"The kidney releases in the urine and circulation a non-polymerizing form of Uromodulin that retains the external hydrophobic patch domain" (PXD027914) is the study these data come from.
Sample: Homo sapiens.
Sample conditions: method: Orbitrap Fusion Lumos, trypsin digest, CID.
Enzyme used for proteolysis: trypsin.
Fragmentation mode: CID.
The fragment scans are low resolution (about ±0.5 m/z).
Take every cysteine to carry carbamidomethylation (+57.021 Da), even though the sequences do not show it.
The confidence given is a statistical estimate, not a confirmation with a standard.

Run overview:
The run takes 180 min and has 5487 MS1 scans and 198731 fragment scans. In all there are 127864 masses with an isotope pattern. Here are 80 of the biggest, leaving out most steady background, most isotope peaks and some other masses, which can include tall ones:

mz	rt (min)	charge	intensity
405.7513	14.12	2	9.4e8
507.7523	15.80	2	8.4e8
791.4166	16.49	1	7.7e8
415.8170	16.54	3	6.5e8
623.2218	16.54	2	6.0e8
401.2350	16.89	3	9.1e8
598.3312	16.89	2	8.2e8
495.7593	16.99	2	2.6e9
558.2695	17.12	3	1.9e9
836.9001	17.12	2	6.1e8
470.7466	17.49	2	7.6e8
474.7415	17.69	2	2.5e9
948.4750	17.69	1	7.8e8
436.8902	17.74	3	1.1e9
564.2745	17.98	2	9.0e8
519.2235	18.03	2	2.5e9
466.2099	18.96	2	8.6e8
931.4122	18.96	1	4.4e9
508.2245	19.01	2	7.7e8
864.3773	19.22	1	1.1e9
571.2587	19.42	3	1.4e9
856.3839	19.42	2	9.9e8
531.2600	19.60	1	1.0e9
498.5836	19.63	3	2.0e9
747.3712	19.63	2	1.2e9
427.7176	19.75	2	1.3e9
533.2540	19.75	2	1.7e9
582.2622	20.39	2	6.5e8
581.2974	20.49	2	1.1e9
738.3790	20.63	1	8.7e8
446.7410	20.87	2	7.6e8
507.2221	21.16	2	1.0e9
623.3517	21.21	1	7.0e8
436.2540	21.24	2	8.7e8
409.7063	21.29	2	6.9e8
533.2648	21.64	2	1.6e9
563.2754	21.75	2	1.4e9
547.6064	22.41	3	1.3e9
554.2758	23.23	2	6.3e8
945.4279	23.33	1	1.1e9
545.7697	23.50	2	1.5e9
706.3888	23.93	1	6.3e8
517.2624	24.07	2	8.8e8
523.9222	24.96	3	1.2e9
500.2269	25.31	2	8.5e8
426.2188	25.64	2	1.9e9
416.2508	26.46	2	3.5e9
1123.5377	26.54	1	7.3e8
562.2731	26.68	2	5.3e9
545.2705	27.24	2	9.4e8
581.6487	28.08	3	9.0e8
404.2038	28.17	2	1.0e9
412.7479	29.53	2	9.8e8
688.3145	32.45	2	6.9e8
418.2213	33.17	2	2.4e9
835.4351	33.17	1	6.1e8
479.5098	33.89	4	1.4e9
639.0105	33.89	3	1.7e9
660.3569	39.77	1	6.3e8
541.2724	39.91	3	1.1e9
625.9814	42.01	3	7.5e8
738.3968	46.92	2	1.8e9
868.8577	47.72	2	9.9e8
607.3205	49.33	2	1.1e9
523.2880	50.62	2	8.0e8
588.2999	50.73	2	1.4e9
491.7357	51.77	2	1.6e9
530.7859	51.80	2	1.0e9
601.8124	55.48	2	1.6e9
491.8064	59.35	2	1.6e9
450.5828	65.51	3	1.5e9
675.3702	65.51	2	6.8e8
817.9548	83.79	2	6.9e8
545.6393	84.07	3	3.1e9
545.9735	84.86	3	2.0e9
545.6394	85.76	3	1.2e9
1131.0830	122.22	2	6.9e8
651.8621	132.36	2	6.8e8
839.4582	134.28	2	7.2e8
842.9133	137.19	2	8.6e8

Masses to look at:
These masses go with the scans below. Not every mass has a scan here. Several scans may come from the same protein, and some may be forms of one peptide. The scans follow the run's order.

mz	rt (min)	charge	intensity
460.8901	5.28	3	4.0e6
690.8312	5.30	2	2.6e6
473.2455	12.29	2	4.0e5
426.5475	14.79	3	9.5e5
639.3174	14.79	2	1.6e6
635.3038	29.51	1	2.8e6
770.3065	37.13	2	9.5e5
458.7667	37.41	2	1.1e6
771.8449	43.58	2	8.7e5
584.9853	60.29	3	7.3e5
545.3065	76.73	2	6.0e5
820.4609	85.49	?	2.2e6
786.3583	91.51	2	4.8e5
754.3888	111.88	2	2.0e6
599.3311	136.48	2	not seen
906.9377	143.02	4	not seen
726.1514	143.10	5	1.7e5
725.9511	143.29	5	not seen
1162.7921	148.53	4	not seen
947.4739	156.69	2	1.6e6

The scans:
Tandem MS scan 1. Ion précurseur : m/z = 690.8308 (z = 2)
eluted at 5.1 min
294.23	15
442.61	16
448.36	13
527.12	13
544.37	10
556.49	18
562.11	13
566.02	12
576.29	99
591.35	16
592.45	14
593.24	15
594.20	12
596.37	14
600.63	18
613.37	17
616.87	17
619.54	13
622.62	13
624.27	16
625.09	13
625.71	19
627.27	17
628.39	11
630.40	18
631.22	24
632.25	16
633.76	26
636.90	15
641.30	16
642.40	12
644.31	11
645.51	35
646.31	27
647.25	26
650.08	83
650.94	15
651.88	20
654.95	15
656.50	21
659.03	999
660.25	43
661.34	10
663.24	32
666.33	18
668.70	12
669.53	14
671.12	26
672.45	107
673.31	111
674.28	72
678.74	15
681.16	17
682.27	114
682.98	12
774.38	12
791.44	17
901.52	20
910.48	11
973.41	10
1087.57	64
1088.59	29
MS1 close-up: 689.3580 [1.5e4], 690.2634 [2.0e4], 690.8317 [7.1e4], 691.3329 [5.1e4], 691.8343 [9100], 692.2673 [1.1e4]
What each peak is:
* 672.45 = b6
* 901.52 = b8 +TQ
* 1087.57 = b10 +GE
* 1088.59 = b10+i
Ranking:
* SRLNSNTQGEM[Oxidation]K	strong
Protein: Urokinase-type plasminogen activator (PLAU, P00749)

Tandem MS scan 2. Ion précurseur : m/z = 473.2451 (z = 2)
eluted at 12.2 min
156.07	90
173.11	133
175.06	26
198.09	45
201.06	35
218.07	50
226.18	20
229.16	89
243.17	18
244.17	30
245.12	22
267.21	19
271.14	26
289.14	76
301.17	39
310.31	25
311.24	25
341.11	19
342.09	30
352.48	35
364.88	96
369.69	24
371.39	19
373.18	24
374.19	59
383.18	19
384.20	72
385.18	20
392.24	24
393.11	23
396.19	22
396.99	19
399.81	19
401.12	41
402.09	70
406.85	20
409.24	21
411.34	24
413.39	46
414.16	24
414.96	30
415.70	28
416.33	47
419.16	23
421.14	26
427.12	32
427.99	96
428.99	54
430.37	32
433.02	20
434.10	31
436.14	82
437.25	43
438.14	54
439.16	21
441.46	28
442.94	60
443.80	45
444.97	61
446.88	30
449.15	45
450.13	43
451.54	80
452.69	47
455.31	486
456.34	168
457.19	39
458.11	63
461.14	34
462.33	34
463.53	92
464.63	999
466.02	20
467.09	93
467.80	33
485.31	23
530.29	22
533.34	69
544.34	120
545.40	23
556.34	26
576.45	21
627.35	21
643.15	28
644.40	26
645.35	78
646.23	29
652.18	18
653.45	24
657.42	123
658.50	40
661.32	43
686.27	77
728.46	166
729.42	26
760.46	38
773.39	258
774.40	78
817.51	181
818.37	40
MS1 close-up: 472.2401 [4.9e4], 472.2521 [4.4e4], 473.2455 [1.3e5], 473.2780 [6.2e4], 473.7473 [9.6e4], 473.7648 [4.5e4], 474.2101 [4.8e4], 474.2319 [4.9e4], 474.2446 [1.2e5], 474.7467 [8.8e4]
What each peak is:
* 173.11 = y2 +PG
* 301.17 = y3 +K
* 416.33 = y4 +D
* 544.34 = y5 +K
* 657.42 = y6 +L
* 728.46 = y7 +A
* 364.88 = y7²⁺
* 218.07 = b2 +GC
* 289.14 = b3 +A
* 530.29 = b5 +LK
* 645.35 = b6 +D
* 773.39 = b7 +K
* 156.07 = y2-NH3
* 271.14 = b3-H2O
* 384.20 = b4-H2O
* 627.35 = b6-H2O
* 464.63 = prec-H2O²⁺
* 385.18 = b4-H2O+i
* 545.40 = y5+i
* 646.23 = b6+i
* 658.50 = y6+i
* 729.42 = y7+i
* 774.40 = b7+i
Ranking:
* GCALKDKPG	very strong
Protein: Urokinase-type plasminogen activator (PLAU, P00749)

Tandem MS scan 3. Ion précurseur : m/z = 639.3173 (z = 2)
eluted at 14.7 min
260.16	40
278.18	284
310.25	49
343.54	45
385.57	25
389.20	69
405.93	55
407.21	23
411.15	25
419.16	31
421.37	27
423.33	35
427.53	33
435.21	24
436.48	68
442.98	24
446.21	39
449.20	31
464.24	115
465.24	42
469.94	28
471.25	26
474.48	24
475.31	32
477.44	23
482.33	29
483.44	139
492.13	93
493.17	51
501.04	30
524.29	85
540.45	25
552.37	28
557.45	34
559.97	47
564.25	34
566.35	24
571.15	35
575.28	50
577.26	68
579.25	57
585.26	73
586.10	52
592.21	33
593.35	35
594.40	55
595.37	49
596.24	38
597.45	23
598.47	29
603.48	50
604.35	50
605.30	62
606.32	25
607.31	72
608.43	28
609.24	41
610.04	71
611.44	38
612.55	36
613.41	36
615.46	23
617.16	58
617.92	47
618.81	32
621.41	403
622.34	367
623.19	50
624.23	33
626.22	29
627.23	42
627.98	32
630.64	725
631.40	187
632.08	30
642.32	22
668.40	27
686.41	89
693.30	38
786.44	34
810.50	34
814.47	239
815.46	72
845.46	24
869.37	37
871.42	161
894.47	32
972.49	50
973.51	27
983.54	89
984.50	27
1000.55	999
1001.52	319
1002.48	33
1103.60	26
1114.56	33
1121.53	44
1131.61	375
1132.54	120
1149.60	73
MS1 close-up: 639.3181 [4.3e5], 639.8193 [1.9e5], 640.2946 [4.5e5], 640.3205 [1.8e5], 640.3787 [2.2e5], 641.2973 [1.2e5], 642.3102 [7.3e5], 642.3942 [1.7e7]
What each peak is:
* 278.18 = y2 +MK
* 407.21 = y3 +E
* 464.24 = y4 +G
* 693.30 = y6 +TQ
* 894.47 = y8 +SN
* 1121.53 = y10 +LN
* 471.25 = b4
* 585.26 = b5 +N
* 686.41 = b6 +T
* 814.47 = b7 +Q
* 871.42 = b8 +G
* 1000.55 = b9 +E
* 1131.61 = b10 +M
* 260.16 = y2-H2O
* 389.20 = y3-H2O
* 446.21 = y4-H2O
* 575.28 = y5-NH3
* 668.40 = b6-H2O
* 983.54 = b9-NH3
* 1114.56 = b10-NH3
* 630.64 = prec-H2O²⁺
* 465.24 = y4+i
* 815.46 = b7+i
* 984.50 = b9-NH3+i
* 1001.52 = b9+i
* 1132.54 = b10+i
Ranking:
* RLNSNTQGEMK	very strong
Protein: Urokinase-type plasminogen activator (PLAU, P00749)

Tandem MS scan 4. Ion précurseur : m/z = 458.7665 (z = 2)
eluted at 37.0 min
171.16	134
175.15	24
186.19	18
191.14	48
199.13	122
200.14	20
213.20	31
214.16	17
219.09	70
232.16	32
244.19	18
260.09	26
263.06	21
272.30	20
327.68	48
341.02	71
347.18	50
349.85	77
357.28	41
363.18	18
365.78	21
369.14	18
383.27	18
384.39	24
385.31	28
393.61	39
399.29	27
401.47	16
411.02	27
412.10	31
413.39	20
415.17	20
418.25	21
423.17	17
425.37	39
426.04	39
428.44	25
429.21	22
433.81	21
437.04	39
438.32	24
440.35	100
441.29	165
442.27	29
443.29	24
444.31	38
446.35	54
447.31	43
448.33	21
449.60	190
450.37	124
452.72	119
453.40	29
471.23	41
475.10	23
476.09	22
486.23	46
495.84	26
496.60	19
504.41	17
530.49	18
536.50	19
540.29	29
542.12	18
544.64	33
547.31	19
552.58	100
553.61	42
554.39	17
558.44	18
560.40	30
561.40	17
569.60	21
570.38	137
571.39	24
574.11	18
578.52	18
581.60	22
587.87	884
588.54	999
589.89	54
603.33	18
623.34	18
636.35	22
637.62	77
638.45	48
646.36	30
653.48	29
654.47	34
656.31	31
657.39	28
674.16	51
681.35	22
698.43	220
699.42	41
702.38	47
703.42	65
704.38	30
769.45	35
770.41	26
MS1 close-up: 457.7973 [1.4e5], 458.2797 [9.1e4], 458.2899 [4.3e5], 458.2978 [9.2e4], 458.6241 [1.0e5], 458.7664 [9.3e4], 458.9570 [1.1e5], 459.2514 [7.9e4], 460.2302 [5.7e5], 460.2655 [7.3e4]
What each peak is:
* 357.28 = y3 +PLK
* 570.38 = y5 +VN
* 698.43 = y6 +Q
* 769.45 = y7 +A
* 219.09 = b2 +FA
* 347.18 = b3 +Q
* 191.14 = a2
* 449.60 = prec-H2O²⁺
* 571.39 = y5+i
* 699.42 = y6+i
Ranking:
* FAQVNPLK	very strong
Protein: Glutathione S-transferase theta-1 (GSTT1, P30711)

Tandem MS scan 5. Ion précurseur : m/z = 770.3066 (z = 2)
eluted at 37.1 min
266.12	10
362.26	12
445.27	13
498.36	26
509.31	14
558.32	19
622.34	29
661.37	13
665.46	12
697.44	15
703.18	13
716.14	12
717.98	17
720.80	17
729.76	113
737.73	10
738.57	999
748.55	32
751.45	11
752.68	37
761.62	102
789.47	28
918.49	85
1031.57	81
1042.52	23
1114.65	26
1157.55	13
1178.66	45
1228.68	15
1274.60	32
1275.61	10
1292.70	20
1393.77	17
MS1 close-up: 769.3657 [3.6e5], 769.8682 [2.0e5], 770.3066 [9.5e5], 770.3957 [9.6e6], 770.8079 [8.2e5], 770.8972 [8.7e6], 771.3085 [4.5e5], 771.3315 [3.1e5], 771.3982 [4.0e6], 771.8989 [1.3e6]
What each peak is:
* 266.12 = y2 +CS
* 1274.60 = b13
* 761.62 = prec-H2O²⁺
* 1275.61 = b13+i
Ranking:
* TDSCQGDSGGPLVCS	weak
Protein: Urokinase-type plasminogen activator (PLAU, P00749), if the peptide is right

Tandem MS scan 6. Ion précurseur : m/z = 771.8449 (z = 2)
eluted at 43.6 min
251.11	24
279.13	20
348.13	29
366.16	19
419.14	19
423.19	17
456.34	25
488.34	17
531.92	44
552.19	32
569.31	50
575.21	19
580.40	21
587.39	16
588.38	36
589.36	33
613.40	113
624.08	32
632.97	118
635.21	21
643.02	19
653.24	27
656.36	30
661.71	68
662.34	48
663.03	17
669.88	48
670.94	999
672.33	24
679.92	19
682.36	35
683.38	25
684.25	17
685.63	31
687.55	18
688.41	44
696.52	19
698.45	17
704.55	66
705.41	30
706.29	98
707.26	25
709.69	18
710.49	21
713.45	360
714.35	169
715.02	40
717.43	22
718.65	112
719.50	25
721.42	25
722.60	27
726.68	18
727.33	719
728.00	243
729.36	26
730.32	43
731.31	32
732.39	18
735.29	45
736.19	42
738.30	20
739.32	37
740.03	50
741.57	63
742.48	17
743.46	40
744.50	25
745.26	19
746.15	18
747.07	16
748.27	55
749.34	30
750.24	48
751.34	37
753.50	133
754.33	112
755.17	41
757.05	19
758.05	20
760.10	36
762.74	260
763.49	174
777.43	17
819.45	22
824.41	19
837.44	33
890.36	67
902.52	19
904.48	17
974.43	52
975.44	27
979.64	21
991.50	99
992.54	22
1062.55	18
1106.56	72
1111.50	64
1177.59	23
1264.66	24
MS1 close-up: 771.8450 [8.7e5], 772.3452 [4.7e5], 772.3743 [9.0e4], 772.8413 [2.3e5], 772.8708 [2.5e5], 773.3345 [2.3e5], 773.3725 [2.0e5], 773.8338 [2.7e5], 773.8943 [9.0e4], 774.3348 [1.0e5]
What each peak is:
* 569.31 = y5
* 706.29 = y6 +H
* 991.50 = y9 +TLA
* 1106.56 = y10 +D
* 1177.59 = y11 +A
* 1264.66 = y12 +S
* 632.97 = y12²⁺
* 552.19 = b5
* 653.24 = b6 +T
* 837.44 = b8 +LA
* 1111.50 = b10 +HH
* 613.40 = b11²⁺ +N
* 670.94 = b12²⁺ +D
* 727.33 = b13²⁺ +I
* 688.41 = y6-H2O
* 348.13 = b3-H2O
* 635.21 = b6-H2O
* 748.27 = b7-H2O
* 819.45 = b8-H2O
* 251.11 = a2
* 738.30 = a7
* 762.74 = prec-H2O²⁺
* 707.26 = y6+i
* 749.34 = b7-H2O+i
* 992.54 = y9+i
Ranking:
* DYSADTLAHHNDIA	very strong
Protein: Urokinase-type plasminogen activator (PLAU, P00749)

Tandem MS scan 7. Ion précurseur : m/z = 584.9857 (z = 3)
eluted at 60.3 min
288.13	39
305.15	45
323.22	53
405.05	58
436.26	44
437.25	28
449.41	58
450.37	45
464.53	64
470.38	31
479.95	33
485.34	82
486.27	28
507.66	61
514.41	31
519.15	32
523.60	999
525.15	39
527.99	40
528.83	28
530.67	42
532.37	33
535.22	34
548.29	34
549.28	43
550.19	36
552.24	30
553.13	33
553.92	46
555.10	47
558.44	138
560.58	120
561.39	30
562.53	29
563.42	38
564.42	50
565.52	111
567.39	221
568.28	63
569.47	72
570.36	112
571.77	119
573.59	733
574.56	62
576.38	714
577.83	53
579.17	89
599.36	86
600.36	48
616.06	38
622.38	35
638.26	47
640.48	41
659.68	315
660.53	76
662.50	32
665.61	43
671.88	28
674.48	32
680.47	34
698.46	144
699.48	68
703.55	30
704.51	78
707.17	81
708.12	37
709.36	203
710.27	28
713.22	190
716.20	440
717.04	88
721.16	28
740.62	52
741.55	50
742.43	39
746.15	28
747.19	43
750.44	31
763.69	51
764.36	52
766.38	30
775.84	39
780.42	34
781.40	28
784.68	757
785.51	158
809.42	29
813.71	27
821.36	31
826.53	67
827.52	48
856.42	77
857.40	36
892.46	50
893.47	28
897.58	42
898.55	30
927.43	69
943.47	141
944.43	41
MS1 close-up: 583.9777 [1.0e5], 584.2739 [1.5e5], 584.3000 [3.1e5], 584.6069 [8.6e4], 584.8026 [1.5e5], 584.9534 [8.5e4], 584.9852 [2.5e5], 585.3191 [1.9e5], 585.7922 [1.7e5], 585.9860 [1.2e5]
What each peak is:
* 485.34 = y4
* 599.36 = y5 +N
* 698.46 = y6 +V
* 826.53 = y7 +Q
* 897.58 = y8 +A
* 558.44 = y10²⁺ +AF
* 659.68 = y12²⁺ +SD
* 716.20 = y13²⁺ +L
* 784.68 = y14²⁺ +H
* 523.60 = y14³⁺
* 323.22 = b3 +GQH
* 436.26 = b4 +L
* 638.26 = b6 +SD
* 709.36 = b7 +A
* 856.42 = b8 +F
* 927.43 = b9 +A
* 579.17 = prec-H2O³⁺
* 486.27 = y4+i
* 699.48 = y6+i
* 710.27 = b7+i
* 857.40 = b8+i
* 898.55 = y8+i
Ranking:
* GQHLSDAFAQVNPLKK	very strong
Protein: Glutathione S-transferase theta-1 (GSTT1, P30711)

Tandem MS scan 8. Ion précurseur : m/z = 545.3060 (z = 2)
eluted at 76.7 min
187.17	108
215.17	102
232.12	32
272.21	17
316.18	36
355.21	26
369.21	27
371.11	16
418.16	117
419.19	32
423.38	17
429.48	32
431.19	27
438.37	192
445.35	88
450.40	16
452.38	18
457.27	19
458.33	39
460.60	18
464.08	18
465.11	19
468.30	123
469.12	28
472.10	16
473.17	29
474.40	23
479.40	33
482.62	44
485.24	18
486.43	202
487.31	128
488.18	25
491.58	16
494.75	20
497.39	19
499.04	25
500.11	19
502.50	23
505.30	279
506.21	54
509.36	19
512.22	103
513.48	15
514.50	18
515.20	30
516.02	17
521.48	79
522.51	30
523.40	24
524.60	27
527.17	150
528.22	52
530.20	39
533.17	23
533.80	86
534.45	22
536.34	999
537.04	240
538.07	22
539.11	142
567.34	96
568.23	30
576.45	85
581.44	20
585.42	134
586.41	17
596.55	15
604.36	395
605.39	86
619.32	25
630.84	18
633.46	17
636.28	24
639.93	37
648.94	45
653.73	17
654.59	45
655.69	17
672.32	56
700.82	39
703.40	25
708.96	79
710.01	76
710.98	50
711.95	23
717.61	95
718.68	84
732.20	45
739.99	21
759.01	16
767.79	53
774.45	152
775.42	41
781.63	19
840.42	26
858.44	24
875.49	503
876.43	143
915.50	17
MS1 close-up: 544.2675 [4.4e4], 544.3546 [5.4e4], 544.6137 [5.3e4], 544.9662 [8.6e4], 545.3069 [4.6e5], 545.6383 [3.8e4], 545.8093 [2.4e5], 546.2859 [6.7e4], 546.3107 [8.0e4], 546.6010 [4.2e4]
What each peak is:
* 232.12 = y2 +GR
* 418.16 = y3 +W
* 505.30 = y4 +S
* 604.36 = y5 +V
* 774.45 = y7 +GI
* 875.49 = y8 +T
* 438.37 = y8²⁺
* 215.17 = b2 +TL
* 316.18 = b3 +T
* 486.43 = b5 +GI
* 585.42 = b6 +V
* 355.21 = b4-H2O
* 468.30 = b5-H2O
* 567.34 = b6-H2O
* 840.42 = b8-H2O
* 187.17 = a2
* 536.34 = prec-H2O²⁺
* 419.19 = y3+i
* 469.12 = b5-H2O+i
* 506.21 = y4+i
* 568.23 = b6-H2O+i
* 605.39 = y5+i
* 775.42 = y7+i
* 876.43 = y8+i
Ranking:
* TLTGIVSWGR	very strong
Protein: Urokinase-type plasminogen activator (PLAU, P00749)

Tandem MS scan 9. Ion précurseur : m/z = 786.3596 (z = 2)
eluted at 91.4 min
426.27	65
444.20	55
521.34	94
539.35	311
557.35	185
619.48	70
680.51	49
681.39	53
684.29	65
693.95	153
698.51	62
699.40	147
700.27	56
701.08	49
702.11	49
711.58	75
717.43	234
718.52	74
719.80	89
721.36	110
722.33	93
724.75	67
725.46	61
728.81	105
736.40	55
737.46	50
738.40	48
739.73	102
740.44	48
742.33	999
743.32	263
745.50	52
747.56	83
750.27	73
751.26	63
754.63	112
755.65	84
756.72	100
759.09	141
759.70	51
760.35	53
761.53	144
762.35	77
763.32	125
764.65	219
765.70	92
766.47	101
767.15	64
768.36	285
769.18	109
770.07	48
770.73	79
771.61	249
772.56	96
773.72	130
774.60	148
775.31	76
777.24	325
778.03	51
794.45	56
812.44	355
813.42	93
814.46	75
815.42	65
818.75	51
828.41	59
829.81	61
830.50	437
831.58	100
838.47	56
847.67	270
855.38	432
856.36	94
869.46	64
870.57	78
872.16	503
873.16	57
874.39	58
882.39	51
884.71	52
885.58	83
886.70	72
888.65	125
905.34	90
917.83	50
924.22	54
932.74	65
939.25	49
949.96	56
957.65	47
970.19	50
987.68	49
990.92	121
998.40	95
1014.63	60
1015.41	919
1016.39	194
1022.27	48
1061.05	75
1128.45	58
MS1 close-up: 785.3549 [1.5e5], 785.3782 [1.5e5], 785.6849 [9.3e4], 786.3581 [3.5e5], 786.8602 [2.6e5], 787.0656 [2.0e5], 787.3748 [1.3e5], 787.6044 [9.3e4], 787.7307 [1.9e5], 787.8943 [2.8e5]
What each peak is:
* 742.33 = y6
* 855.38 = y7 +L
* 1015.41 = y8 +C
* 1128.45 = y9 +I
* 444.20 = b4
* 557.35 = b5 +I
* 717.43 = b6 +C
* 830.50 = b7 +L
* 1014.63 = b9 +PS
* 998.40 = y8-NH3
* 426.27 = b4-H2O
* 539.35 = b5-H2O
* 699.40 = b6-H2O
* 812.44 = b7-H2O
* 777.24 = prec-H2O²⁺
* 718.52 = b6+i
* 743.32 = y6+i
* 831.58 = b7+i
* 856.36 = y7+i
* 1016.39 = y8+i
Ranking:
* TIQTICLPSM[Oxidation]YND	moderate
Protein: Urokinase-type plasminogen activator (PLAU, P00749), if the peptide is right

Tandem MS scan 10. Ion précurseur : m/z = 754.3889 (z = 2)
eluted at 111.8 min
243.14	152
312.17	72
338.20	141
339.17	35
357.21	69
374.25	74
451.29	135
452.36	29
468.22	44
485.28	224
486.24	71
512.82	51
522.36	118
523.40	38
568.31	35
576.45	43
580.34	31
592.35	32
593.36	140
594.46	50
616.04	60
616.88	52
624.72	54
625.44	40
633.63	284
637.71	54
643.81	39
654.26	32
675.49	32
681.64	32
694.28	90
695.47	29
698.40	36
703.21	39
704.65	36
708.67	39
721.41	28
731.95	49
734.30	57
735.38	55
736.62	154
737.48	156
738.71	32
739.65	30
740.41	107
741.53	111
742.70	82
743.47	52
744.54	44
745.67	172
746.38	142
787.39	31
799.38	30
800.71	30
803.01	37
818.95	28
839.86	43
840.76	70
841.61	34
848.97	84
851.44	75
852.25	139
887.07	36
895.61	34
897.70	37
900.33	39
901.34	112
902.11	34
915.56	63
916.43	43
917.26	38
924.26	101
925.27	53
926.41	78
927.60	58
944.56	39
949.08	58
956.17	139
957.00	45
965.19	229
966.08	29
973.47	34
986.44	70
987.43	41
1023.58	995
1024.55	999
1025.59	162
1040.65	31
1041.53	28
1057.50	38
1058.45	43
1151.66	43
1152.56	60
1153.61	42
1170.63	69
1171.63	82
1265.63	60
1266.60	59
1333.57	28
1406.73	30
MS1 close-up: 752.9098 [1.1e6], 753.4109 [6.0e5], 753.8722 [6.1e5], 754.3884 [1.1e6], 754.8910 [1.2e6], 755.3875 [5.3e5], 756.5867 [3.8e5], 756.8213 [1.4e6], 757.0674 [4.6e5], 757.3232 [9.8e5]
What each peak is:
* 338.20 = y2 +YR
* 451.29 = y3 +I
* 522.36 = y4 +A
* 593.36 = y5 +A
* 740.41 = y6 +F
* 926.41 = y7 +W
* 1023.58 = y8 +P
* 1151.66 = y9 +Q
* 1265.63 = y10 +N
* 633.63 = y10²⁺
* 243.14 = b2 +IE
* 357.21 = b3 +N
* 485.28 = b4 +Q
* 915.56 = b7 +PWF
* 986.44 = b8 +A
* 1057.50 = b9 +A
* 1170.63 = b10 +I
* 468.22 = b4-NH3
* 1152.56 = b10-H2O
* 745.67 = prec-H2O²⁺
* 452.36 = y3+i
* 486.24 = b4+i
* 523.40 = y4+i
* 594.46 = y5+i
* 916.43 = b7+i
* 927.60 = y7+i
* 987.43 = b8+i
* 1266.60 = y10+i
Ranking:
* IENQPWFAAIYR	very strong
Protein: Urokinase-type plasminogen activator (PLAU, P00749)

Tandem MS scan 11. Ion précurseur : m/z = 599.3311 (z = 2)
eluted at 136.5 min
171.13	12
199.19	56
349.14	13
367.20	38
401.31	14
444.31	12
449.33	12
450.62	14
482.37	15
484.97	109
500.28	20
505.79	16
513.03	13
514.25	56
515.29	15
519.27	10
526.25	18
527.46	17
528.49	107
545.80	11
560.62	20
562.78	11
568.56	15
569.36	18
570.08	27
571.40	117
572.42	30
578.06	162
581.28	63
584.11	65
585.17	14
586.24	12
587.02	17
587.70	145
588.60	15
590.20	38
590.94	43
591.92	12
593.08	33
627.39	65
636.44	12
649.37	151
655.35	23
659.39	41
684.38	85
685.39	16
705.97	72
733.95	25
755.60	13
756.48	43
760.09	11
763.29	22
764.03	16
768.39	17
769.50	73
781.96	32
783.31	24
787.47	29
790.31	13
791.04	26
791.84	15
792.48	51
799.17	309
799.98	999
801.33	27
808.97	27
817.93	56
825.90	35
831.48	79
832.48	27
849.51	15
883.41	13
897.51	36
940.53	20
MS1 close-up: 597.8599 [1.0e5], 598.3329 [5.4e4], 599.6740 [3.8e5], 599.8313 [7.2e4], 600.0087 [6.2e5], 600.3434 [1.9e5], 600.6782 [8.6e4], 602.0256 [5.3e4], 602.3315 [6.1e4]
What each peak is:
* 571.40 = y4
* 684.38 = y5 +L
* 831.48 = y6 +F
* 484.97 = y7²⁺ +H
* 528.49 = y8²⁺ +S
* 367.20 = b3 +[Carbamyl]-VSH
* 514.25 = b4 +F
* 627.39 = b5 +L
* 515.29 = b4+i
* 572.42 = y4+i
* 685.39 = y5+i
* 832.48 = y6+i
Ranking:
* [Carbamyl]-VSHFLPWIR	moderate
Protein: Urokinase-type plasminogen activator (PLAU, P00749), if the peptide is right

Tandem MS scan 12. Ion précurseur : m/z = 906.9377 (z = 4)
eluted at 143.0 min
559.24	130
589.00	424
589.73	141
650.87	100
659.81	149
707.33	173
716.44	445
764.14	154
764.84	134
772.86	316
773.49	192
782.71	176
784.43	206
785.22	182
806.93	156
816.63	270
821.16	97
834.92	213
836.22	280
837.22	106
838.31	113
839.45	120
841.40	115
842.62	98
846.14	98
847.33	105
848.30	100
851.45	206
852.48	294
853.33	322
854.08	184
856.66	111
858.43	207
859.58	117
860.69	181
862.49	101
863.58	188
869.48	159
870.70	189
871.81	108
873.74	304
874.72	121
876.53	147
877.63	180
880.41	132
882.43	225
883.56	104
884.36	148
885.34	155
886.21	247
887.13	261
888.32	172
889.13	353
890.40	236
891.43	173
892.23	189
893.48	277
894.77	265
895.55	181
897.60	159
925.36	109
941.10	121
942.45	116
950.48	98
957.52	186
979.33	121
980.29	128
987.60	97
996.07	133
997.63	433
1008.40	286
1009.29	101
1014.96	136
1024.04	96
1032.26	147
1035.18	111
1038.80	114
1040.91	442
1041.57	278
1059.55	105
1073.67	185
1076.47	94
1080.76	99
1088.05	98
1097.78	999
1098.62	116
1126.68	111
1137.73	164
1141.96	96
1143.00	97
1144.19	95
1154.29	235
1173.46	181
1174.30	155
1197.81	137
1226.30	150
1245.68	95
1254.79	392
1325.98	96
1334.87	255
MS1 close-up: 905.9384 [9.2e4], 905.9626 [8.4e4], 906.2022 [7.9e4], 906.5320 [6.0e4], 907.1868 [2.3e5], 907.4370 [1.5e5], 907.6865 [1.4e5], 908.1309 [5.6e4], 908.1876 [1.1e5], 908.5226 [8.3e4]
What each peak is:
* 942.45 = y7
* 997.63 = y16²⁺
* 1040.91 = y17²⁺ +S
* 1097.78 = y18²⁺ +I
* 1154.29 = y19²⁺ +L
* 1197.81 = y20²⁺ +S
* 1226.30 = y21²⁺ +G
* 1254.79 = y22²⁺ +G
* 1334.87 = y23²⁺ +C
* 858.43 = b8
* 957.52 = b9 +V
* 716.44 = b14²⁺
* 772.86 = b15²⁺ +I
* 816.63 = b16²⁺ +S
* 859.58 = b8+i
Ranking:
* HRGGSVTYVCGGSLISPCWVISATHCFIDYPK	strong
Protein: Urokinase-type plasminogen activator (PLAU, P00749)

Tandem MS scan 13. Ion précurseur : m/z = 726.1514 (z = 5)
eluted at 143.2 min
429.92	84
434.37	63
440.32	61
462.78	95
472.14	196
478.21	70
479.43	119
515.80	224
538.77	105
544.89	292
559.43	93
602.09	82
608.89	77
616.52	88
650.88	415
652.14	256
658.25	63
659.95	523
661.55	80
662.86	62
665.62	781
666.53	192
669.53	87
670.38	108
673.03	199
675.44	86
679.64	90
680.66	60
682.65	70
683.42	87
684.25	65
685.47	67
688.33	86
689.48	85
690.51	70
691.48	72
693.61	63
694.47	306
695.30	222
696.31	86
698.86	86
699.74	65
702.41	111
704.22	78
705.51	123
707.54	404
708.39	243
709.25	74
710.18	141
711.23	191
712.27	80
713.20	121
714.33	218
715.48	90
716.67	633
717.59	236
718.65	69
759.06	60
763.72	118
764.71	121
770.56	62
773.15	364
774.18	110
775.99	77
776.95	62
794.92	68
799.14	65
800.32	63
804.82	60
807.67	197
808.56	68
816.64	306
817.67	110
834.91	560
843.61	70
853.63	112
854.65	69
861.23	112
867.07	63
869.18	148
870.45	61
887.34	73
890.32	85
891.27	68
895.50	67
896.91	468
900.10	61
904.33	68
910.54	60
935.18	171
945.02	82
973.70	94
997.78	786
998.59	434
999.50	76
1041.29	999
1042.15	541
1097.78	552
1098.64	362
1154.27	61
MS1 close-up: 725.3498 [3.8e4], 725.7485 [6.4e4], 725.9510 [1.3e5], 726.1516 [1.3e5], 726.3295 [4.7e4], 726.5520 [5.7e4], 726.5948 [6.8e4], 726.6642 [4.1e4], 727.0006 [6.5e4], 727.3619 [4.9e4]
What each peak is:
* 665.62 = y16³⁺
* 1041.29 = y17²⁺ +S
* 694.47 = y17³⁺
* 1097.78 = y18²⁺ +I
* 890.32 = y23³⁺
* 429.92 = b8²⁺
* 479.43 = b9²⁺ +V
* 559.43 = b10²⁺ +C
* 616.52 = b12²⁺ +GG
* 659.95 = b13²⁺ +S
* 716.67 = b14²⁺ +L
* 773.15 = b15²⁺ +I
* 816.64 = b16²⁺ +S
* 945.02 = b18²⁺ +PC
* 478.21 = b5-NH3
* 997.78 = y16²⁺ or b27³⁺
Ranking:
* HRGGSVTYVCGGSLISPCWVISATHCFIDYPK picked at isotope +2	moderate
Protein: Urokinase-type plasminogen activator (PLAU, P00749), if the peptide is right

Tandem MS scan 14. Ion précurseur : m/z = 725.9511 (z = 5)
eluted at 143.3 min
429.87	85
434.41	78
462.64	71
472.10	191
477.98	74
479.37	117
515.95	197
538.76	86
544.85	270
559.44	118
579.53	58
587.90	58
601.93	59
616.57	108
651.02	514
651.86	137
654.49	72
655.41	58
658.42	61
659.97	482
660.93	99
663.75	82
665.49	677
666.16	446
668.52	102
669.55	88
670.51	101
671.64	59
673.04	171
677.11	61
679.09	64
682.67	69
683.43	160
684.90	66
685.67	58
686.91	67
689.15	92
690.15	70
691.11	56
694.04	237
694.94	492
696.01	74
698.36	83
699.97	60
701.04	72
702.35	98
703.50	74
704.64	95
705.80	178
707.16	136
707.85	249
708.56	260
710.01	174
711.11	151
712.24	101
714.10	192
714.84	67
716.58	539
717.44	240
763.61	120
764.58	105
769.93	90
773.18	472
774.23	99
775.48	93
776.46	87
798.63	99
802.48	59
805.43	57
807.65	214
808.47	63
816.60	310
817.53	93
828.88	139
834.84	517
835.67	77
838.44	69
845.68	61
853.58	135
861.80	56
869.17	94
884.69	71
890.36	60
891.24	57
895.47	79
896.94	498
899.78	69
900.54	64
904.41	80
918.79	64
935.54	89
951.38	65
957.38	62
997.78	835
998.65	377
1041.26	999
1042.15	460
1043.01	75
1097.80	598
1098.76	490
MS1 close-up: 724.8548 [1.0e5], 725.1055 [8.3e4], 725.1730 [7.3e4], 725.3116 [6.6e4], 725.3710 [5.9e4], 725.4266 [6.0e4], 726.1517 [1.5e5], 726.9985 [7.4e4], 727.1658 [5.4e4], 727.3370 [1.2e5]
What each peak is:
* 869.17 = y14²⁺
* 665.49 = y16³⁺ +PC
* 1041.26 = y17²⁺ +S
* 1097.80 = y18²⁺ +I
* 769.93 = y19³⁺ +L
* 429.87 = b8²⁺
* 957.38 = b9 +V
* 479.37 = b9²⁺
* 559.44 = b10²⁺ +C
* 616.57 = b12²⁺ +GG
* 659.97 = b13²⁺ +S
* 716.58 = b14²⁺ +L
* 773.18 = b15²⁺ +I
* 816.60 = b16²⁺ +S
* 997.78 = y16²⁺ or b27³⁺
Ranking:
* HRGGSVTYVCGGSLISPCWVISATHCFIDYPK picked at isotope +1	weak
Protein: Urokinase-type plasminogen activator (PLAU, P00749), if the peptide is right

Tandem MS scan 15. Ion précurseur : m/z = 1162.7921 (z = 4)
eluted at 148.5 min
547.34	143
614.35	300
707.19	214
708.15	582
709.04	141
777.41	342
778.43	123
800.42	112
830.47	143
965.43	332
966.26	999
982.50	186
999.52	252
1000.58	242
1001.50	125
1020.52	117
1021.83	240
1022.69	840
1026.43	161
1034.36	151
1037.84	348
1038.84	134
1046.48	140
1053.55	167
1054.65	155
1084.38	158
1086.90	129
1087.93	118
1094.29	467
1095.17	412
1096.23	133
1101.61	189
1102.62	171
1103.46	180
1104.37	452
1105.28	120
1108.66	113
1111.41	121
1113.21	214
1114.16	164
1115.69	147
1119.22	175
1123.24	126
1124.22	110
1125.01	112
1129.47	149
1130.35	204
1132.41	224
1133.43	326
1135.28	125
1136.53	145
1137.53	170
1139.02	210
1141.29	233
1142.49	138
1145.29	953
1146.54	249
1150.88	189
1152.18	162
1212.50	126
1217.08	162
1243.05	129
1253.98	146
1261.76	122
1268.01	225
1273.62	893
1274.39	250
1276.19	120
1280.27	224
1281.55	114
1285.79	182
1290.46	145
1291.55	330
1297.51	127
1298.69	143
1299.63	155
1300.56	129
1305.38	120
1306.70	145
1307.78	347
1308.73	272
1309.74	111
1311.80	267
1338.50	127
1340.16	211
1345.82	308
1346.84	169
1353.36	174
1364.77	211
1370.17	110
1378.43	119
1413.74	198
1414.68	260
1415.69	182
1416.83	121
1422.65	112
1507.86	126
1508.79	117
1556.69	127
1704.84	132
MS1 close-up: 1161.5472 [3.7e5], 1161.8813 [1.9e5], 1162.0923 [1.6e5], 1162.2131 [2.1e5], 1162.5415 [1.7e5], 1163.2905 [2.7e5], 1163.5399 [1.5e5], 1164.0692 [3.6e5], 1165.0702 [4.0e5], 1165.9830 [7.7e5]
What each peak is:
* 614.35 = y5
* 777.41 = y6 +Y
* 1053.55 = y8 +YL
* 830.47 = b7
* 1422.65 = b12
* 1291.55 = b11-NH3
* 778.43 = y6+i
Ranking:
* TIQTICLPSMYNDPQFGTSCEITGFGKENSTDYLYPEQLK picked at isotope +2	moderate
Protein: Urokinase-type plasminogen activator (PLAU, P00749), if the peptide is right

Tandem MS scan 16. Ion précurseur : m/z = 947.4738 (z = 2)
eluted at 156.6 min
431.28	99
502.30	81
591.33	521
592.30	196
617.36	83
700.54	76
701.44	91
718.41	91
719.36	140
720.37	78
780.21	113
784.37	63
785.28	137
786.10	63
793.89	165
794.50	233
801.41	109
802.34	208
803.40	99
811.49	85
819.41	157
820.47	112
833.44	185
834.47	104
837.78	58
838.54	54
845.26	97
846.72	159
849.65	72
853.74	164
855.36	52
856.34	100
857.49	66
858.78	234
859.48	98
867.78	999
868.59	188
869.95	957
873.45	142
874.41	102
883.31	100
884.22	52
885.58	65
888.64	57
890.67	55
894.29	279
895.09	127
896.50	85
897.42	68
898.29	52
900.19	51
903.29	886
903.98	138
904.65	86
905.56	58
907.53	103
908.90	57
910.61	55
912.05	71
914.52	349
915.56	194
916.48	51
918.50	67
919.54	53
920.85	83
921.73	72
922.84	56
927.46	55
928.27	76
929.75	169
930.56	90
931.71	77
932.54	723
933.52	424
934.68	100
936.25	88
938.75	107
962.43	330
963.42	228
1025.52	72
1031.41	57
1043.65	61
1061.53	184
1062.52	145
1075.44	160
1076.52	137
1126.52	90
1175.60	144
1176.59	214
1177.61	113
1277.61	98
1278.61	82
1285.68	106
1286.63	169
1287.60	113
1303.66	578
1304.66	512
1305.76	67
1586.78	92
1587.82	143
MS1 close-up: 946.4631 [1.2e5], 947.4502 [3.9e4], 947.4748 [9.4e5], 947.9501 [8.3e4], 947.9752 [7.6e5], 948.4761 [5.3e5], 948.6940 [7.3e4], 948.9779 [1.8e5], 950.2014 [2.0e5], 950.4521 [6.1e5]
What each peak is:
* 591.33 = y5
* 719.36 = y6 +Q
* 833.44 = y7 +N
* 962.43 = y8 +E
* 1075.44 = y9 +I
* 1176.59 = y10 +T
* 1277.61 = y11 +T
* 617.36 = b6
* 718.41 = b7 +T
* 819.41 = b8 +T
* 932.54 = b9 +I
* 1061.53 = b10 +E
* 1175.60 = b11 +N
* 1303.66 = b12 +Q
* 1586.78 = b14 +PW
* 801.41 = b8-H2O
* 914.52 = b9-H2O
* 1043.65 = b10-H2O
* 1285.68 = b12-H2O
* 1286.63 = b12-NH3
* 938.75 = prec-H2O²⁺
* 592.30 = y5+i
* 720.37 = y6+i
* 834.47 = y7+i
* 915.56 = b9-H2O+i
* 933.52 = b9+i
* 963.42 = y8+i
* 1062.52 = b10+i
* 1076.52 = y9+i
* 1177.61 = y10+i
* 1278.61 = y11+i
* 1287.60 = b12-NH3+i
* 1304.66 = b12+i
Ranking:
* IIGGEFTTIENQPWFAA	very strong
Protein: Urokinase-type plasminogen activator (PLAU, P00749)

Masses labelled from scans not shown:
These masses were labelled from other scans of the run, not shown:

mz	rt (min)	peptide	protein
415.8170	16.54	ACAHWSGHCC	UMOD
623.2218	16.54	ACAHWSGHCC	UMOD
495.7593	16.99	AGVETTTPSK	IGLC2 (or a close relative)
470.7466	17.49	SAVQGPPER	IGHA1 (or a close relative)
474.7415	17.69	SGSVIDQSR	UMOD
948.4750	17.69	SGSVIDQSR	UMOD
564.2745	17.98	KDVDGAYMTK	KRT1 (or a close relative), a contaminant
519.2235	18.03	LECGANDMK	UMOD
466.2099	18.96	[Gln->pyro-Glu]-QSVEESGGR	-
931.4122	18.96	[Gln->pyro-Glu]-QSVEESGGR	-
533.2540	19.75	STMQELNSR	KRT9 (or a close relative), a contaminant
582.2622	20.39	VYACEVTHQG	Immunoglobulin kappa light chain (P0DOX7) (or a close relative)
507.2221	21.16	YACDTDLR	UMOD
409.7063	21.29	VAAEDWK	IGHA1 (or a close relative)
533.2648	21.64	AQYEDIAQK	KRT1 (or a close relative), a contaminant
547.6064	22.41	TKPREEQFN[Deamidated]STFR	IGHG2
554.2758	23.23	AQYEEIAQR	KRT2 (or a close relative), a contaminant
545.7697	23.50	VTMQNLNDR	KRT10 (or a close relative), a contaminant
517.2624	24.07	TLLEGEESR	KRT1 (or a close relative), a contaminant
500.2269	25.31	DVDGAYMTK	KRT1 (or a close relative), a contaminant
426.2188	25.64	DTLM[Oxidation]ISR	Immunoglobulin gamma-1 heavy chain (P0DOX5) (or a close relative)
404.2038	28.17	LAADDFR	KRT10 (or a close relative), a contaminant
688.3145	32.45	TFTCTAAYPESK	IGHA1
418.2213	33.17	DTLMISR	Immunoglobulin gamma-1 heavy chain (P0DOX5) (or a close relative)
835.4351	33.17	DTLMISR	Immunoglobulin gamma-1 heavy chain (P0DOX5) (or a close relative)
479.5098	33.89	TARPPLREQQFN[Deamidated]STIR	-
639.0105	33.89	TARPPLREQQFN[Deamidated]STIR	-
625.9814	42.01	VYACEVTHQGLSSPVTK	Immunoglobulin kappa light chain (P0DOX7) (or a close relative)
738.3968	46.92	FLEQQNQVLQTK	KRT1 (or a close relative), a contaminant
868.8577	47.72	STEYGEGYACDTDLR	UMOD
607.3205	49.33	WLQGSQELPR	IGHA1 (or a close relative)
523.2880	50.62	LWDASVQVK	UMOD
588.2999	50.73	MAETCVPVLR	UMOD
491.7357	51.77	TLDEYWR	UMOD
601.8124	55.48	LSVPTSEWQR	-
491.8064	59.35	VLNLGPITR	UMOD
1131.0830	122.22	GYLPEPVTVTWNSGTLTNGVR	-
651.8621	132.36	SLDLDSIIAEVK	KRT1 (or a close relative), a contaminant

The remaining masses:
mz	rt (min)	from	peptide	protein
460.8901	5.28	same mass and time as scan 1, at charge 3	SRLNSNTQGEM[Oxidation]K	PLAU
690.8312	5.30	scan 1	SRLNSNTQGEM[Oxidation]K	PLAU
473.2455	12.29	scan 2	GCALKDKPG	PLAU
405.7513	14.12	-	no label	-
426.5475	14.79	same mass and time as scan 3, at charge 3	RLNSNTQGEMK	PLAU
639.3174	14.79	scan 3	RLNSNTQGEMK	PLAU
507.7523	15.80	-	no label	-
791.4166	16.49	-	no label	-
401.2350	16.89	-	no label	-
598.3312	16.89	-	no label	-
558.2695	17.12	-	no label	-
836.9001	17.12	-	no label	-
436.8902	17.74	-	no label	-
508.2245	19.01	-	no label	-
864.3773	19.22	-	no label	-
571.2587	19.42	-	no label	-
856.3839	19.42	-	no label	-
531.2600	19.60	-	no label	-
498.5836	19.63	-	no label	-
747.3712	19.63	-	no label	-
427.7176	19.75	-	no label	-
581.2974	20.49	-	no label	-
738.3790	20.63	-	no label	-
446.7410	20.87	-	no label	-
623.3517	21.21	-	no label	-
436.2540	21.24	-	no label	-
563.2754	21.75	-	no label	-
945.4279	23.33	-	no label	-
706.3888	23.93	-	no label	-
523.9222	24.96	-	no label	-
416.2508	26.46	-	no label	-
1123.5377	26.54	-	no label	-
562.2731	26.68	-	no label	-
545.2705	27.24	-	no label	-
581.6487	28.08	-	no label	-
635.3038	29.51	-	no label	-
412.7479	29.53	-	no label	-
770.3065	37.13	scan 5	TDSCQGDSGGPLVCS (uncertain)	PLAU, if the peptide is right
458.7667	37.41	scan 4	FAQVNPLK	GSTT1
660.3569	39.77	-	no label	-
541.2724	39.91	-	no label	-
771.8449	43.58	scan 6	DYSADTLAHHNDIA	PLAU
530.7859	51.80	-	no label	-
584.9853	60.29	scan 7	GQHLSDAFAQVNPLKK	GSTT1
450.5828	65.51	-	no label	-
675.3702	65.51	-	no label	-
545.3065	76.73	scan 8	TLTGIVSWGR	PLAU
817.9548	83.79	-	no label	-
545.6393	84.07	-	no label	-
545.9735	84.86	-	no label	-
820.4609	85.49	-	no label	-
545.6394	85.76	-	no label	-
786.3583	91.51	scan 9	TIQTICLPSM[Oxidation]YND (uncertain)	PLAU, if the peptide is right
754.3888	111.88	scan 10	IENQPWFAAIYR	PLAU
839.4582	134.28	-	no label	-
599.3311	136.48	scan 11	[Carbamyl]-VSHFLPWIR (uncertain)	PLAU, if the peptide is right
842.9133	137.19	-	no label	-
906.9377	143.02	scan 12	HRGGSVTYVCGGSLISPCWVISATHCFIDYPK	PLAU
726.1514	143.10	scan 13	HRGGSVTYVCGGSLISPCWVISATHCFIDYPK picked at isotope +2 (uncertain)	PLAU, if the peptide is right
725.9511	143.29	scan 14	HRGGSVTYVCGGSLISPCWVISATHCFIDYPK picked at isotope +1 (uncertain)	PLAU, if the peptide is right
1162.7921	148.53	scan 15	TIQTICLPSMYNDPQFGTSCEITGFGKENSTDYLYPEQLK picked at isotope +2 (uncertain)	PLAU, if the peptide is right
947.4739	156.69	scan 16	IIGGEFTTIENQPWFAA	PLAU

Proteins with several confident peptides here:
- Scans 1, 2, 3, 6, 8, 10, 12 and 16: 8 peptides of Urokinase-type plasminogen activator (PLAU, P00749). These scans cover residues 179-198, 200-231, 242-253, 264-277 and 389-407 of its 431 residues. Scans 5, 9, 11, 13, 14 and 15 may belong here too.
- Scans 4 and 7: 2 peptides of Glutathione S-transferase theta-1 (GSTT1, P30711). These scans cover residues 38-53 of its 240 residues.